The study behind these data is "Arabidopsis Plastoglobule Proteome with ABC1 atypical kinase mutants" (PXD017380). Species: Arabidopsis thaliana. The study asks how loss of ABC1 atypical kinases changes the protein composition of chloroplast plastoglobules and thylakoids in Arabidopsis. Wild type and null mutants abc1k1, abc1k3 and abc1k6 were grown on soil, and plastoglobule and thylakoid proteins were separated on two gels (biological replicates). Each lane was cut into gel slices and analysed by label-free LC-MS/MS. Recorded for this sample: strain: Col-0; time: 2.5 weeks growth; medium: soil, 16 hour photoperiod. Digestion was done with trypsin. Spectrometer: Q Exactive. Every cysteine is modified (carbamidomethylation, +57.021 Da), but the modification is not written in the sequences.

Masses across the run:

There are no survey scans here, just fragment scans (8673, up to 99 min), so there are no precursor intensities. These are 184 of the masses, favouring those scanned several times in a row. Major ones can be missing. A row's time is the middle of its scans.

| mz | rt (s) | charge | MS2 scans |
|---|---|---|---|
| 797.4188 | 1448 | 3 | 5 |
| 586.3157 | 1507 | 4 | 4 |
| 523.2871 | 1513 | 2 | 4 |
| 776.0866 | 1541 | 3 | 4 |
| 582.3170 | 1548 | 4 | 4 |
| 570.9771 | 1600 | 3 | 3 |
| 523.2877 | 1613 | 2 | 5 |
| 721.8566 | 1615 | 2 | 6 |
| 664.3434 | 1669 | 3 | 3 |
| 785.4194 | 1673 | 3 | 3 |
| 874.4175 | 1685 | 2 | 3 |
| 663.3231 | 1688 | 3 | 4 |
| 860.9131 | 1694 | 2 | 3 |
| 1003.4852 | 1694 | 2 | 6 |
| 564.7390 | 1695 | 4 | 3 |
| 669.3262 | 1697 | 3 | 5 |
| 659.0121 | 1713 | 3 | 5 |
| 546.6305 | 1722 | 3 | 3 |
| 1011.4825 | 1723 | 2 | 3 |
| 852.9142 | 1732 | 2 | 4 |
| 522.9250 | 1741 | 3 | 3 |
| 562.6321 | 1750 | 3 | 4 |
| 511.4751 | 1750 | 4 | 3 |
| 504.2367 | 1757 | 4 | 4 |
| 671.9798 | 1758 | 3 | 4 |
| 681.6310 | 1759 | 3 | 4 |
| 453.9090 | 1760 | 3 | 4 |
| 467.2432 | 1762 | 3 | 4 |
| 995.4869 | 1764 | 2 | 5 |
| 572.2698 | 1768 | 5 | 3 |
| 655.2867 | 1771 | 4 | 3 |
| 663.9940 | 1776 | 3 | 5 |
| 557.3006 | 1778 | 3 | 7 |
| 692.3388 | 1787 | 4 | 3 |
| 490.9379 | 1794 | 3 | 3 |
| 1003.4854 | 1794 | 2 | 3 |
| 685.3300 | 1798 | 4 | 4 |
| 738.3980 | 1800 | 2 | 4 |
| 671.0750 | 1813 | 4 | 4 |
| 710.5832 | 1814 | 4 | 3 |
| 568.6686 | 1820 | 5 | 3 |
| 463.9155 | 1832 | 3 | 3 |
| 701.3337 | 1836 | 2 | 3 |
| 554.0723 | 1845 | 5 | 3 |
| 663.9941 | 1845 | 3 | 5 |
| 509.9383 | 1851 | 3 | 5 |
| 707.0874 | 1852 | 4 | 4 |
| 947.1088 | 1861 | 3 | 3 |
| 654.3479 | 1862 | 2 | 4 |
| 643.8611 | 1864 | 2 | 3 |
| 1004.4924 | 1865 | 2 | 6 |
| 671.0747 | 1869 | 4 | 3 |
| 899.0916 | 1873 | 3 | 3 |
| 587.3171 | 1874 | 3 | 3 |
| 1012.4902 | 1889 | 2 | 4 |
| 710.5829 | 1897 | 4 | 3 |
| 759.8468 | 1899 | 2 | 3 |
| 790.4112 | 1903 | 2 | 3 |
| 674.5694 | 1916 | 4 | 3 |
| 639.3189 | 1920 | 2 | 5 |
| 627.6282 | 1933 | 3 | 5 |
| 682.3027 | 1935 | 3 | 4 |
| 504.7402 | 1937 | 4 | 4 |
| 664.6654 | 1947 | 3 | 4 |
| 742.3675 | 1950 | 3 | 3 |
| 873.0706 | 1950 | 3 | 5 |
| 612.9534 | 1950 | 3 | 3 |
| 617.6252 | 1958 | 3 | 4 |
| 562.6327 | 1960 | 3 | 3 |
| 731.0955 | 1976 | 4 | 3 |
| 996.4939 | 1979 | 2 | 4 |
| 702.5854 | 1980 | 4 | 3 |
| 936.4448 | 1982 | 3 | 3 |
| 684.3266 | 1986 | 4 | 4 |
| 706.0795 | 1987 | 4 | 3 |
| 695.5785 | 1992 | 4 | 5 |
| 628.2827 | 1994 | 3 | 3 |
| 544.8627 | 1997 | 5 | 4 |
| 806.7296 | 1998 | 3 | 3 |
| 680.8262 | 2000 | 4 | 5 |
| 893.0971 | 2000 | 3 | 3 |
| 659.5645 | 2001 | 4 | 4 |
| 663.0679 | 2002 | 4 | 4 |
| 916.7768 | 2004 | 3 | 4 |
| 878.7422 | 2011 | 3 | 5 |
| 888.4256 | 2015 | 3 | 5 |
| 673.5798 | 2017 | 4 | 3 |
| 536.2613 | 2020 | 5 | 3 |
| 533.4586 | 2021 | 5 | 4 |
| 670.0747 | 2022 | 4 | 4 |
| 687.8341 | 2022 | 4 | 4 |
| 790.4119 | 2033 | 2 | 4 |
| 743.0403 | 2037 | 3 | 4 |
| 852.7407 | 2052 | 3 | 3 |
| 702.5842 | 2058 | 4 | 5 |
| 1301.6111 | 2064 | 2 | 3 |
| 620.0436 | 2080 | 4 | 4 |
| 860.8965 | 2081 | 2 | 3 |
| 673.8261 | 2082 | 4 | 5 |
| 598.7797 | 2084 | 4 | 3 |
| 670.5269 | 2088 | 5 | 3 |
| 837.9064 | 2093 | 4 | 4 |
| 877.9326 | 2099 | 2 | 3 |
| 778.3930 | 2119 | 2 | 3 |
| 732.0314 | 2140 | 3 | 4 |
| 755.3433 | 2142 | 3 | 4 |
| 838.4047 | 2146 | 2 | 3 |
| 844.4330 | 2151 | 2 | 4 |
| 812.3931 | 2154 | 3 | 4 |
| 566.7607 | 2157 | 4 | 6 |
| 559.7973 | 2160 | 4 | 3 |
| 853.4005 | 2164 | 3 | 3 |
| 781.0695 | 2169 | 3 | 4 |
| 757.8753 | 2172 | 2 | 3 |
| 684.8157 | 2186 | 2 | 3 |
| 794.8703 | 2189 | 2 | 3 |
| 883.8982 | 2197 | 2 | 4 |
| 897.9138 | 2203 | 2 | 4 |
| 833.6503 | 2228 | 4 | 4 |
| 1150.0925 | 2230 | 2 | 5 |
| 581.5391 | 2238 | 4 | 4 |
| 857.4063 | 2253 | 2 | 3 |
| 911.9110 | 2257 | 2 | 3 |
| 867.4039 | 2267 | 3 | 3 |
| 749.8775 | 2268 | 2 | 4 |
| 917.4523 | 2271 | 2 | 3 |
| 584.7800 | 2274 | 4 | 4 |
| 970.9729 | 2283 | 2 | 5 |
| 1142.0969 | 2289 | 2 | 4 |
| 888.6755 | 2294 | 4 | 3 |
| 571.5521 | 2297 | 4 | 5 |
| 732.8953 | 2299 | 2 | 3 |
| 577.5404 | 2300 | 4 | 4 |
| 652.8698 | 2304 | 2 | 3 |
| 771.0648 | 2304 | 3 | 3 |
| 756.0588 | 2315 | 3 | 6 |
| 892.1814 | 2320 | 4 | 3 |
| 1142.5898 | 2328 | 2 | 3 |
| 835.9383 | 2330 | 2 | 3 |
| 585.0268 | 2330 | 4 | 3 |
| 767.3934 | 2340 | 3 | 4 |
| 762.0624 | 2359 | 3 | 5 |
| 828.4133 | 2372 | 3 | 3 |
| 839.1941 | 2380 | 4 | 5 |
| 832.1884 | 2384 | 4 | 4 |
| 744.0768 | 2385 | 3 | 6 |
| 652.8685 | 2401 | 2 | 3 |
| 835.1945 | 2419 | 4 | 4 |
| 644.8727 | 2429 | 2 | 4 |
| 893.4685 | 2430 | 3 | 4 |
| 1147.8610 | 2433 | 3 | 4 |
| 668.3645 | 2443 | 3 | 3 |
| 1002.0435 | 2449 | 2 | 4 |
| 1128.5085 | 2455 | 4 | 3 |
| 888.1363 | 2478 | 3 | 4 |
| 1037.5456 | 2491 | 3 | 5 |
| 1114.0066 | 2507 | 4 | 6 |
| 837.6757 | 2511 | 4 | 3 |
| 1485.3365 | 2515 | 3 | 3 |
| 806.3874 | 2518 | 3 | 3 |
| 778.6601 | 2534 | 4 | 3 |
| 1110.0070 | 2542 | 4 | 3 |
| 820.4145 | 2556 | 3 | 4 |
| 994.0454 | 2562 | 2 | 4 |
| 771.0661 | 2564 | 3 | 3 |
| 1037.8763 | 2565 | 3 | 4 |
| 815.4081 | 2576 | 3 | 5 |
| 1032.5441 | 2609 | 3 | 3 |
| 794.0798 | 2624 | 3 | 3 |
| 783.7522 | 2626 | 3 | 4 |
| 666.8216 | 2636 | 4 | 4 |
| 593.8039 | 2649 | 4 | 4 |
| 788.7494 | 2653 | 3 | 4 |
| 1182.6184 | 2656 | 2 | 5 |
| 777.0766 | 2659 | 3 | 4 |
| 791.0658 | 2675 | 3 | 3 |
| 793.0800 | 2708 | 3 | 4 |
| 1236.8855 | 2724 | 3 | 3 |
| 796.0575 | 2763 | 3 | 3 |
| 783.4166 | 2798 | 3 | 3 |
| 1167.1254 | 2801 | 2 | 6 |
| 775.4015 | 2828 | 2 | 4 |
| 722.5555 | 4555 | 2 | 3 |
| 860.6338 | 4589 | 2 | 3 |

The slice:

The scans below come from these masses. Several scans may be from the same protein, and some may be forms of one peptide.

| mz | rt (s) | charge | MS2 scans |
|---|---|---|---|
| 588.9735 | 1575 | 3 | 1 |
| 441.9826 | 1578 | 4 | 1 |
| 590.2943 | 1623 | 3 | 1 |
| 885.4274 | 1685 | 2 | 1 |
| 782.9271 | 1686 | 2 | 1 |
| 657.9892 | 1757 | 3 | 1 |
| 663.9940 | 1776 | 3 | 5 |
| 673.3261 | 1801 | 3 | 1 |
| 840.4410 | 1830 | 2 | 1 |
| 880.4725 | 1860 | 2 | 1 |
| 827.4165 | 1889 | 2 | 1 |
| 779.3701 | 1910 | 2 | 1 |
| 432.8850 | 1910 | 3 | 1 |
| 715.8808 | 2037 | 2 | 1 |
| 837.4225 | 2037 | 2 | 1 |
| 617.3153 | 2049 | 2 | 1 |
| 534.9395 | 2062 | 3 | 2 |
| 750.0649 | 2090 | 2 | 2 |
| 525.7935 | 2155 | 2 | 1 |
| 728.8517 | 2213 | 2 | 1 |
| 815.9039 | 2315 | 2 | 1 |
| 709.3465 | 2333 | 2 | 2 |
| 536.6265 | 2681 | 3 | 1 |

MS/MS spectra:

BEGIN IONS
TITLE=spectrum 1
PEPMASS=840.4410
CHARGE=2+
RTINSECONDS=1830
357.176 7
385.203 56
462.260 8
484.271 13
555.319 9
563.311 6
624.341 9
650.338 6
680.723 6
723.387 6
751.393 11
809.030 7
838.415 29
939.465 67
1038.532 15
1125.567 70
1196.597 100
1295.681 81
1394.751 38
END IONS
Identified fragments: y4 = 462.260, y5 = 563.311, y6 = 650.338, y7 = 751.393, y8 = 838.415, y9 = 939.465, y10 = 1038.532, y11 = 1125.567, y12 = 1196.597, y13 = 1295.681, y14 = 1394.751, b4 = 385.203, b5 = 484.271, b6 = 555.319, b7-H2O = 624.341
Candidate: DAVVVASVTSTSTVESK
Certainty: firm, 99%
Source protein: Uncharacterized protein At4g13200, chloroplastic (At4g13200, Q8LDV3)

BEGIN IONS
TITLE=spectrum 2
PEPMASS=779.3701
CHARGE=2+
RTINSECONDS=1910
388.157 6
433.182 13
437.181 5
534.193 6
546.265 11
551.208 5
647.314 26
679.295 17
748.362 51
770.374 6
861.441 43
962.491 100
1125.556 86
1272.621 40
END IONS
Identified fragments: y5 = 546.265, y6 = 647.314, y7 = 748.362, y8 = 861.441, y9 = 962.491, y10 = 1125.556, y11 = 1272.621, b4 = 433.182, b6-H2O = 679.295, precursor-H2O++ = 770.374
Candidate: NGNFYTLTTGANER
Certainty: firm, 99%
Source protein: PsbP-like protein 1, chloroplastic (PPL1, P82538)

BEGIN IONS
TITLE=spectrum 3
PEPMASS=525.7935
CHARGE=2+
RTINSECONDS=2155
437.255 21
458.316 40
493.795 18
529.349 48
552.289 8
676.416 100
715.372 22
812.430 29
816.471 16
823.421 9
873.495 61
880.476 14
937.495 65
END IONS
Identified fragments: y4 = 458.316, y5 = 529.349, y6 = 676.416, y8 = 880.476, y9 = 937.495, y9-CH4SO = 873.495, precursor-CH4SO++ = 493.795
Candidate: LGGM[Oxidation]FAGLLR
Certainty: firm, 99%
Source protein: UPF0426 protein At1g28150, chloroplastic (At1g28150, Q9FZ89)

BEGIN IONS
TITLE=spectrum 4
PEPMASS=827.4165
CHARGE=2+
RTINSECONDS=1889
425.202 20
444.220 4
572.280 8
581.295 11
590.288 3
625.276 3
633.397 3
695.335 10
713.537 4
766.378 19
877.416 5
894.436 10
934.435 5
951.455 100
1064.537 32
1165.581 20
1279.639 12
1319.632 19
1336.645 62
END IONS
Identified fragments: y3 = 425.202, y5 = 581.295, y6 = 695.335, y7 = 766.378, y8 = 894.436, y9 = 951.455, y10 = 1064.537, y11 = 1165.581, y12 = 1279.639, y13 = 1336.645, b6 = 590.288, y8-NH3 = 877.416, y9-NH3 = 934.435, y13-NH3 = 1319.632, b6-H2O = 572.280
Candidate: AFVGNTIGQANGVYDK
Certainty: firm, 99%
Source protein: Thylakoid lumenal 17.4 kDa protein, chloroplastic (TL17, P81760)

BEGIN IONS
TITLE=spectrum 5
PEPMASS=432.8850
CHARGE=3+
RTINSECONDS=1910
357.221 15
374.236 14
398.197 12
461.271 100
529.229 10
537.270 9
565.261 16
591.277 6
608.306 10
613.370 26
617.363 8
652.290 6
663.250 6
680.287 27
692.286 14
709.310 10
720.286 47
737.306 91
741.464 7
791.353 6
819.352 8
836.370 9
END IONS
Identified fragments: y3 = 374.236, y4 = 461.271, y6 = 617.363, b5 = 565.261, b6 = 680.287, b7 = 737.306, b8 = 836.370, b6-NH3 = 663.250, b7-NH3 = 720.286, b8-NH3 = 819.352, a6 = 652.290, a7 = 709.310
Candidate: ALQDIDGVSNLK + an aluminium ion in place of three protons (+23.958 Da) (site open)
Certainty: tentative, 40%
Close rivals: something else [tentative, 60%]
Source protein: hypothetical protein (AXX17_At5g14380, A0A384L8F9), if the peptide is right

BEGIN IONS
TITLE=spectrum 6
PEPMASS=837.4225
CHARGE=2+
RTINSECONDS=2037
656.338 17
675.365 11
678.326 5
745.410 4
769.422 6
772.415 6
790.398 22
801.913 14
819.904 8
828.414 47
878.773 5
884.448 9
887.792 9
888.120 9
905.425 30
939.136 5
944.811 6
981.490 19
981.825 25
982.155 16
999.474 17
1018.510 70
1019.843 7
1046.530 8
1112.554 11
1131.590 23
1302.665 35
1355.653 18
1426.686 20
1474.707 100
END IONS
Identified fragments: y6 = 675.365, y7 = 790.398, y8 = 905.425, y9 = 1018.510, y10 = 1131.590, y12 = 1302.665, y14 = 1474.707, y15++ = 801.913, b7 = 656.338, b8 = 769.422, b9 = 884.448, b10 = 999.474, b11 = 1112.554, b13 = 1355.653, b13++ = 678.326, b14 = 1426.686, precursor-H2O++ = 828.414
Candidate: AKGDGNILDDLNEATK
Certainty: firm, 99%
Source protein: Protein COLD-REGULATED 15A, chloroplastic (COR15A, Q42512)

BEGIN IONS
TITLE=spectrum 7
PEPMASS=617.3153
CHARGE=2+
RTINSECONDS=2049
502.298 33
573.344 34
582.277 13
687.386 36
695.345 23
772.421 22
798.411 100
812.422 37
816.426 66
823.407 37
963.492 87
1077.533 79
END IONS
Identified fragments: y4 = 502.298, y5 = 573.344, y6 = 687.386, y7 = 816.426, y8 = 963.492, y9 = 1077.533, y7-H2O = 798.411
Candidate: GVNFT[Formyl]NAVIDR
Certainty: good, 90%
Source protein: Thylakoid lumenal 17.4 kDa protein, chloroplastic (TL17, P81760)

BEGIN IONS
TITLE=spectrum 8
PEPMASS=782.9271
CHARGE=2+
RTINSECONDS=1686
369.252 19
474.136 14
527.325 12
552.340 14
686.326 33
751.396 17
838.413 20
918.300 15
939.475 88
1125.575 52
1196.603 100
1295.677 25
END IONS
Relative to scan 1, this peptide measures about 115.03 Da lighter. Recurring here: that scan's y7, y8, y9, y11, y12 and y13. Moved by the same mass: scan 1's b5 to 369.252 (b4 here).
Identified fragments: y7 = 751.396, y8 = 838.413, y9 = 939.475, y11 = 1125.575, y12 = 1196.603, y13 = 1295.677, b4 = 369.252, b6 = 527.325
Candidate: AVVVASVTSTSTVESK
Certainty: good, 90%
Source protein: Uncharacterized protein At4g13200, chloroplastic (At4g13200, Q8LDV3)

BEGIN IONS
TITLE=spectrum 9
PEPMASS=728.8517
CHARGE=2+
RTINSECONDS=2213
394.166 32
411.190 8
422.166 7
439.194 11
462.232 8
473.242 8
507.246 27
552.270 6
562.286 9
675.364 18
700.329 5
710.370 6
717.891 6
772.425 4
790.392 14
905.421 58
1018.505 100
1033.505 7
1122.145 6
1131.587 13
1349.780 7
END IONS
Compared with scan 6, this peptide measures about 217.14 Da lighter. Shared peaks include that scan's y6, y7, y8, y9 and y10. Moved by the same mass: scan 6's b7 to 439.194 (b5 here), b8 to 552.270 (b6 here).
Identified fragments: y5 = 562.286, y6 = 675.364, y7 = 790.392, y8 = 905.421, y9 = 1018.505, y10 = 1131.587, y13++ = 700.329, b5 = 439.194, b6 = 552.270, b5-NH3 = 422.166
Candidate: GD[Dehydrated]GNILDDLNEATK
Certainty: good, 85%
Close rivals: something else [speculative, 15%]
Source protein: Protein COLD-REGULATED 15A, chloroplastic (COR15A, Q42512)

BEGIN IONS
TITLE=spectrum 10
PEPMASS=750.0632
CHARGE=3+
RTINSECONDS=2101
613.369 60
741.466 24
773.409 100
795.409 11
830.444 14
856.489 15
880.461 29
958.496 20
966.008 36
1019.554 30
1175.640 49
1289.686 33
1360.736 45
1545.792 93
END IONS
Compared with scan 4, this peptide measures about 594.35 Da heavier. Moved by the same mass: that scan's y3 to 1019.554 (y8 here), y5 to 1175.640 (y10 here), y6 to 1289.686 (y11 here), y7 to 1360.736 (y12 here), y9 to 1545.792 (y14 here).
Identified fragments: y5 = 613.369, y6 = 741.466, y7 = 856.489, y8 = 1019.554, y10 = 1175.640, y11 = 1289.686, y12 = 1360.736, y14 = 1545.792, y14++ = 773.409, y16++ = 880.461, y18++ = 966.008
Candidate: AFVGNTIGQANGVYDKPLDLR
Certainty: firm, 99%
Source protein: Thylakoid lumenal 17.4 kDa protein, chloroplastic (TL17, P81760)

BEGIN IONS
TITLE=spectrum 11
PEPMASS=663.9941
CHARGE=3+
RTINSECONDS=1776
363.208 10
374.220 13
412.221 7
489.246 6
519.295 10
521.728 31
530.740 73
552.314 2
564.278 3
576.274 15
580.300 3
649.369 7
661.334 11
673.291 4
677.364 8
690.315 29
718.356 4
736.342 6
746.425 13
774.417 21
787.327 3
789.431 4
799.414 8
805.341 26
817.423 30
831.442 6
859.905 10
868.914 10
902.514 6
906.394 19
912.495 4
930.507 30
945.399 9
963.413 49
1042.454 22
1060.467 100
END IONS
Identified fragments: y3 = 374.220, y4 = 489.246, y5 = 576.274, y6 = 690.315, y7 = 805.341, y8 = 906.394, y9 = 963.413, y10 = 1060.467, y10++ = 530.740, y15++ = 736.342, y18++ = 868.914, b6 = 519.295, b10 = 817.423, b11 = 930.507, y6-NH3 = 673.291, y7-H2O = 787.327, y9-H2O = 945.399, y10-H2O = 1042.454, y10-H2O++ = 521.728, y18-H2O++ = 859.905, b10-H2O = 799.414, b11-H2O = 912.495, a10 = 789.431, a11 = 902.514, internal PSGGL = 412.221
Candidate: VGPPPAPSGGLPGTDNSDQAR
Certainty: firm, 99%
Source protein: 16 kDa subunit of oxygen evolving system of photosystem II (At4g21280, A0A178UY46)

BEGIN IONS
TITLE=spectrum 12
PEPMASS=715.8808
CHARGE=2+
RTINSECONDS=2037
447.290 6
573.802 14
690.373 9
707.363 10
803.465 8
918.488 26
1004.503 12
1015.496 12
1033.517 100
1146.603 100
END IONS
Identified fragments: y4 = 447.290, y6 = 690.373, y7 = 803.465, y8 = 918.488, y9 = 1033.517, y10 = 1146.603, y10++ = 573.802, y9-H2O = 1015.496, precursor-NH3++ = 707.363
Candidate: GNILDDLNEATKK
Certainty: firm, 99%
Source protein: Protein COLD-REGULATED 15A, chloroplastic (COR15A, Q42512) (or a close relative)

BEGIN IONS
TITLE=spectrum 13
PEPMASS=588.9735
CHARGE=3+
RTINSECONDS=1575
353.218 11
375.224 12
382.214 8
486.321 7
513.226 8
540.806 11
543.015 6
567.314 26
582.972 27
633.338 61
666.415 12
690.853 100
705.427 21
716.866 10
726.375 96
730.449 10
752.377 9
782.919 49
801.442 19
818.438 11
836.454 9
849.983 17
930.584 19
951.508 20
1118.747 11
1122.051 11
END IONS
Identified fragments: y3 = 375.224, y6 = 752.377, y8 = 951.508, y11++ = 633.338, y12++ = 690.853, y13++ = 726.375, y14++ = 782.919, y15++ = 818.438, precursor-H2O+++ = 582.972
Candidate: EALADGEKAKDYVVEK
Certainty: firm, 99%
Source protein: Protein COLD-REGULATED 15A, chloroplastic (COR15A, Q42512)

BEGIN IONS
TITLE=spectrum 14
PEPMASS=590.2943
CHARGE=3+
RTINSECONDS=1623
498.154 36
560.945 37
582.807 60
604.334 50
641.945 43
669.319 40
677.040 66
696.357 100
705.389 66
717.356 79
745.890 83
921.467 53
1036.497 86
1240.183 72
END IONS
Identified fragments: y6 = 604.334, y7 = 705.389, y9 = 921.467, y13++ = 696.357, y14++ = 745.890, b6-NH3 = 717.356
Candidate: DYVVEKNSETADTLGK
Certainty: good, 90%
Source protein: Protein COLD-REGULATED 15A, chloroplastic (COR15A, Q42512)

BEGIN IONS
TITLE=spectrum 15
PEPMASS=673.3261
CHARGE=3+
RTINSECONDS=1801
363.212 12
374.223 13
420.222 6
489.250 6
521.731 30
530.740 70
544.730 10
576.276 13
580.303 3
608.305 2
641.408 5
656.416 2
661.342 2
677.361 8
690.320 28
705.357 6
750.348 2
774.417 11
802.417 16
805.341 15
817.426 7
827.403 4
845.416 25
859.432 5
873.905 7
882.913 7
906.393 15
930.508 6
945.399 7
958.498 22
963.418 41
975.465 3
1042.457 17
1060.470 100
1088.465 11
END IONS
Against scan 11, the neutral mass is about 28.00 Da heavier. The peaks in common include that scan's y4, y5, y6, y7, y8, y9, y10 and y10++. Moved by the same mass, divided by the ion's charge: scan 11's b10 to 845.416, b11 to 958.498, y15++ to 750.348, y18++ to 882.913.
Identified fragments: y4 = 489.250, y5 = 576.276, y6 = 690.320, y7 = 805.341, y8 = 906.393, y9 = 963.418, y10 = 1060.470, y10++ = 530.740, y15++ = 750.348, y18++ = 882.913, b10 = 845.416, b11 = 958.498, y9-H2O = 945.399, y10-H2O = 1042.457, y10-H2O++ = 521.731, y18-H2O++ = 873.905, b10-H2O = 827.403, a10 = 817.426, a11 = 930.508
Candidate: VGPPPAPS[Formyl]GGLPGTDNSDQAR
Certainty: fair, 75%
Close rivals: [Formyl]-VGPPPAPSGGLPGTDNSDQAR [speculative, 5%]; something else [speculative, 20%]
Positional isomers that this scan does not fully resolve.
Source protein: 16 kDa subunit of oxygen evolving system of photosystem II (At4g21280, A0A178UY46)

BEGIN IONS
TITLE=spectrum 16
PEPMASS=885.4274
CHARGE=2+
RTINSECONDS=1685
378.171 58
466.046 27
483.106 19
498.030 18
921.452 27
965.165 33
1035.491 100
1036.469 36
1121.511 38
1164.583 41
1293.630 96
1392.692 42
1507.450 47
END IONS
Identified fragments: y9 = 921.452, y10 = 1036.469, y11 = 1164.583, y12 = 1293.630, y13 = 1392.692, b3 = 378.171
Candidate: DYVVEKN[Deamidated]SETADTLGK
Certainty: fair, 75%
Close rivals: something else [speculative, 25%]
Source protein: Protein COLD-REGULATED 15A, chloroplastic (COR15A, Q42512), if the peptide is right

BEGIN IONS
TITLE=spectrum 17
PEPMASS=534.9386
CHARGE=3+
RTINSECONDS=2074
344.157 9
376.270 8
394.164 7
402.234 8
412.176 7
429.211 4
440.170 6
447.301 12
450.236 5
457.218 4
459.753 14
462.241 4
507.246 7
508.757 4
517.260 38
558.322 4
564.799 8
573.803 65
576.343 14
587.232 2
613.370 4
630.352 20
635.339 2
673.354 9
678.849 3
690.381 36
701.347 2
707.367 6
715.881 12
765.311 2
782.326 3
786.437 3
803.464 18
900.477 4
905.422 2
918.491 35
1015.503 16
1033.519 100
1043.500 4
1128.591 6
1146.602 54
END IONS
Relative to scan 12, this peptide measures about 172.05 Da heavier. Recurring here: that scan's y4, y6, y7, y8, y9, y10 and y10++.
Identified fragments: y4 = 447.301, y5 = 576.343, y6 = 690.381, y7 = 803.464, y7++ = 402.234, y8 = 918.491, y8++ = 459.753, y9 = 1033.519, y9++ = 517.260, y10 = 1146.602, y10++ = 573.803, y11++ = 630.352, y13++ = 715.881, y5-H2O = 558.322, y6-NH3 = 673.354, y7-NH3 = 786.437, y8-H2O = 900.477, y9-H2O = 1015.503, y9-NH3++ = 508.757, y10-H2O = 1128.591, y10-H2O++ = 564.799, y12-NH3++ = 678.849, y13-NH3++ = 707.367, b5-NH3 = 440.170, b8-H2O = 782.326
Candidate: GDGNILDDLNEATKK
Certainty: firm, 99%
Source protein: Protein COLD-REGULATED 15A, chloroplastic (COR15A, Q42512)

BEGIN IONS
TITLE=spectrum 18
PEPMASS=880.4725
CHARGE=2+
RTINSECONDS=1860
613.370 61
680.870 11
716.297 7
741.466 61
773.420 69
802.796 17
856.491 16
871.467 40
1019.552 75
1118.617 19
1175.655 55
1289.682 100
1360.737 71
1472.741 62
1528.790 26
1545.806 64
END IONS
Compared with scan 10, the neutral mass is about 488.24 Da lighter. Shared peaks include that scan's y6, y7, y8, y10, y11, y12, y14 and y14++.
Identified fragments: y5 = 613.370, y6 = 741.466, y7 = 856.491, y8 = 1019.552, y9 = 1118.617, y10 = 1175.655, y11 = 1289.682, y12 = 1360.737, y12++ = 680.870, y14 = 1545.806, y14++ = 773.420, b14 = 1472.741, y14-NH3 = 1528.790, precursor-H2O++ = 871.467
Candidate: TIGQANGVYDKPLDLR
Certainty: firm, 99%
Source protein: Thylakoid lumenal 17.4 kDa protein, chloroplastic (TL17, P81760)

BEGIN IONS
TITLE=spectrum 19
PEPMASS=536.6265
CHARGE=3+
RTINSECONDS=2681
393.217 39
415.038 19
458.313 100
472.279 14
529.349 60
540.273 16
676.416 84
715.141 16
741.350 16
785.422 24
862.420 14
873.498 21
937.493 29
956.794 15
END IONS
Compared with scan 3, this peptide measures about 557.29 Da heavier. Recurring here: scan 3's y4, y5, y6 and y9.
Identified fragments: y4 = 458.313, y5 = 529.349, y6 = 676.416, y9 = 937.493, b8 = 785.422, y9-CH4SO = 873.498, b4-H2O = 393.217
Candidate: EPIAFLGGM[Oxidation]FAGLLR
Certainty: good, 90%
Source protein: UPF0426 protein At1g28150, chloroplastic (At1g28150, Q9FZ89)

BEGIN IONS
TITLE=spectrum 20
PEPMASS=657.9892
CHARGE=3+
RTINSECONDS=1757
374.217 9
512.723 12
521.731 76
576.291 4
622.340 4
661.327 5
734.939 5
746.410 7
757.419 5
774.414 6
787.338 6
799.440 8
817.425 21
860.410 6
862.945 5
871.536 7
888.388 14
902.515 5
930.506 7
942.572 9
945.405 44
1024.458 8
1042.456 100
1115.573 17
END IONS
Identified fragments: y3 = 374.217, y7 = 787.338, y8 = 888.388, y9 = 945.405, y10 = 1042.456, y10++ = 521.731, b10 = 817.425, b11 = 930.506, y10-H2O = 1024.458, y10-H2O++ = 512.723, a11 = 902.515
Candidate: VGPPPAPSGGLPGTD[Dehydrated]NSDQAR
Certainty: speculative, 20%
Close rivals: VGPPPAPSGGLPGTDNSD[Dehydrated]QAR [speculative, 20%]; something else [tentative, 60%]
Positional isomers that this scan does not fully resolve.
Source protein: 16 kDa subunit of oxygen evolving system of photosystem II (At4g21280, A0A178UY46), if the peptide is right

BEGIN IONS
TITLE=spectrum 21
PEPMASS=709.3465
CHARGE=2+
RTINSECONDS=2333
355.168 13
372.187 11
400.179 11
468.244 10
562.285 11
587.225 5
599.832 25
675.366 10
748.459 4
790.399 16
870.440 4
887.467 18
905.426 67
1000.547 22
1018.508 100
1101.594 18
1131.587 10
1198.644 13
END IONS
Against scan 6, this peptide measures about 256.15 Da lighter. The peaks in common include scan 6's y6, y7, y8, y9 and y10. Moved by the same mass: that scan's b7 to 400.179 (b4 here).
Identified fragments: y5 = 562.285, y6 = 675.366, y7 = 790.399, y8 = 905.426, y9 = 1018.508, y10 = 1131.587, b4 = 400.179, a4 = 372.187
Candidate: DGNILDDLNEATK
Certainty: firm, 99%
Source protein: Protein COLD-REGULATED 15A, chloroplastic (COR15A, Q42512) (or a close relative)

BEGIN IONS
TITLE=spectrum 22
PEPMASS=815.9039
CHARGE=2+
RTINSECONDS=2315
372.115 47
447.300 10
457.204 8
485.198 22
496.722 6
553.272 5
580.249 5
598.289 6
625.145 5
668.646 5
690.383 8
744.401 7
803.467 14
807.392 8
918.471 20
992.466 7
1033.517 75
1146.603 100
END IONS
Against scan 17, this peptide measures about 28.00 Da heavier. Shared peaks include that scan's y4, y6, y7, y8, y9 and y10.
Identified fragments: y4 = 447.300, y6 = 690.383, y7 = 803.467, y8 = 918.471, y9 = 1033.517, y10 = 1146.603, b4 = 372.115, b5 = 485.198, b6 = 598.289, a5 = 457.204, precursor-NH3++ = 807.392
Candidate: [Formyl]-GDGNILDDLNEATKK
Certainty: good, 90%
Source protein: Protein COLD-REGULATED 15A, chloroplastic (COR15A, Q42512)

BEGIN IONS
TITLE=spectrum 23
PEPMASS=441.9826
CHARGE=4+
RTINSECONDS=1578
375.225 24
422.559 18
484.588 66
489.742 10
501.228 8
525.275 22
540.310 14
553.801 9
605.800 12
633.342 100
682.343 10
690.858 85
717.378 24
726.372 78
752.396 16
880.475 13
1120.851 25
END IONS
The same neutral mass as scan 13, in a different charge state and at about the same time. The peaks in common include scan 13's y3, y11++, y12++ and y13++.
Identified fragments: y3 = 375.225, y6 = 752.396, y7 = 880.475, y9++ = 540.310, y11++ = 633.342, y11+++ = 422.559, y12++ = 690.858, y13++ = 726.372, y13+++ = 484.588, y12-NH3++ = 682.343, y13-H2O++ = 717.378
Candidate: EALADGEKAKDYVVEK
Certainty: good, 90%
Source protein: Protein COLD-REGULATED 15A, chloroplastic (COR15A, Q42512)

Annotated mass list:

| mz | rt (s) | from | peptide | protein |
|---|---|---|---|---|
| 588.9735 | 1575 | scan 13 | EALADGEKAKDYVVEK | COR15A |
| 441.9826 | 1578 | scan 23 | EALADGEKAKDYVVEK | COR15A |
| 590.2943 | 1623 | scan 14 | DYVVEKNSETADTLGK | COR15A |
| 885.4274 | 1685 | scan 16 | DYVVEKN[Deamidated]SETADTLGK (uncertain) | COR15A, if the peptide is right |
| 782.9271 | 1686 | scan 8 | AVVVASVTSTSTVESK | At4g13200 |
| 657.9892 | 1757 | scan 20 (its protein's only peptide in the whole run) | VGPPPAPSGGLPGTD[Dehydrated]NSDQAR (only a guess) | 16 kDa subunit of oxygen evolving system of photosystem II (A0A178UY46), if the peptide is right (rests on one peptide) |
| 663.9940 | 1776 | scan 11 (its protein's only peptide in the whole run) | VGPPPAPSGGLPGTDNSDQAR | 16 kDa subunit of oxygen evolving system of photosystem II (A0A178UY46) (rests on one peptide) |
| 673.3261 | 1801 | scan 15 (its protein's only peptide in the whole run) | VGPPPAPS[Formyl]GGLPGTDNSDQAR (site uncertain) | 16 kDa subunit of oxygen evolving system of photosystem II (A0A178UY46) (rests on one peptide) |
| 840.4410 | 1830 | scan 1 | DAVVVASVTSTSTVESK | At4g13200 |
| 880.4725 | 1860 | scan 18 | TIGQANGVYDKPLDLR | TL17 |
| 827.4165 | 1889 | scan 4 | AFVGNTIGQANGVYDK | TL17 |
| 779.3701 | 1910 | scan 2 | NGNFYTLTTGANER | PPL1 |
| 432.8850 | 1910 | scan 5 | ALQDIDGVSNLK with an aluminium ion in place of three protons (+23.958 Da); the site is not settled (only a guess) | hypothetical protein (A0A384L8F9), if the peptide is right |
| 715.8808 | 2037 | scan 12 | GNILDDLNEATKK | COR15A (or a close relative) |
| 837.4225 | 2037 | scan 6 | AKGDGNILDDLNEATK | COR15A |
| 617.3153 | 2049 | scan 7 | GVNFT[Formyl]NAVIDR | TL17 |
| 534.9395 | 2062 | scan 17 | GDGNILDDLNEATKK | COR15A |
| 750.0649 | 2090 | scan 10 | AFVGNTIGQANGVYDKPLDLR | TL17 |
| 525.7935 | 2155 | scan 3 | LGGM[Oxidation]FAGLLR | At1g28150 |
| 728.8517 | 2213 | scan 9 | GD[Dehydrated]GNILDDLNEATK | COR15A |
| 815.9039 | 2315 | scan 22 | [Formyl]-GDGNILDDLNEATKK | COR15A |
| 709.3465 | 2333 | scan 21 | DGNILDDLNEATK | COR15A (or a close relative) |
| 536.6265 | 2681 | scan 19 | EPIAFLGGM[Oxidation]FAGLLR | At1g28150 |

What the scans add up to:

- Scans 1 and 8: 2 peptides of Uncharacterized protein At4g13200, chloroplastic (At4g13200, Q8LDV3). These scans cover residues 153-169 of its 185 residues.
- Scans 3 and 19: 2 peptides of UPF0426 protein At1g28150, chloroplastic (At1g28150, Q9FZ89). These scans cover residues 64-78 of its 123 residues.
- Scans 4, 7, 10 and 18: 4 peptides of Thylakoid lumenal 17.4 kDa protein, chloroplastic (TL17, P81760). These scans cover residues 95-115 and 163-173 of its 236 residues.
- Scans 6, 9, 12, 13, 14, 17, 21, 22 and 23: 7 peptides of Protein COLD-REGULATED 15A, chloroplastic (COR15A, Q42512). These scans cover residues 51-67 and 78-103 of its 139 residues. 2 of the peptides could also come from a close relative. Scan 16 may belong here too.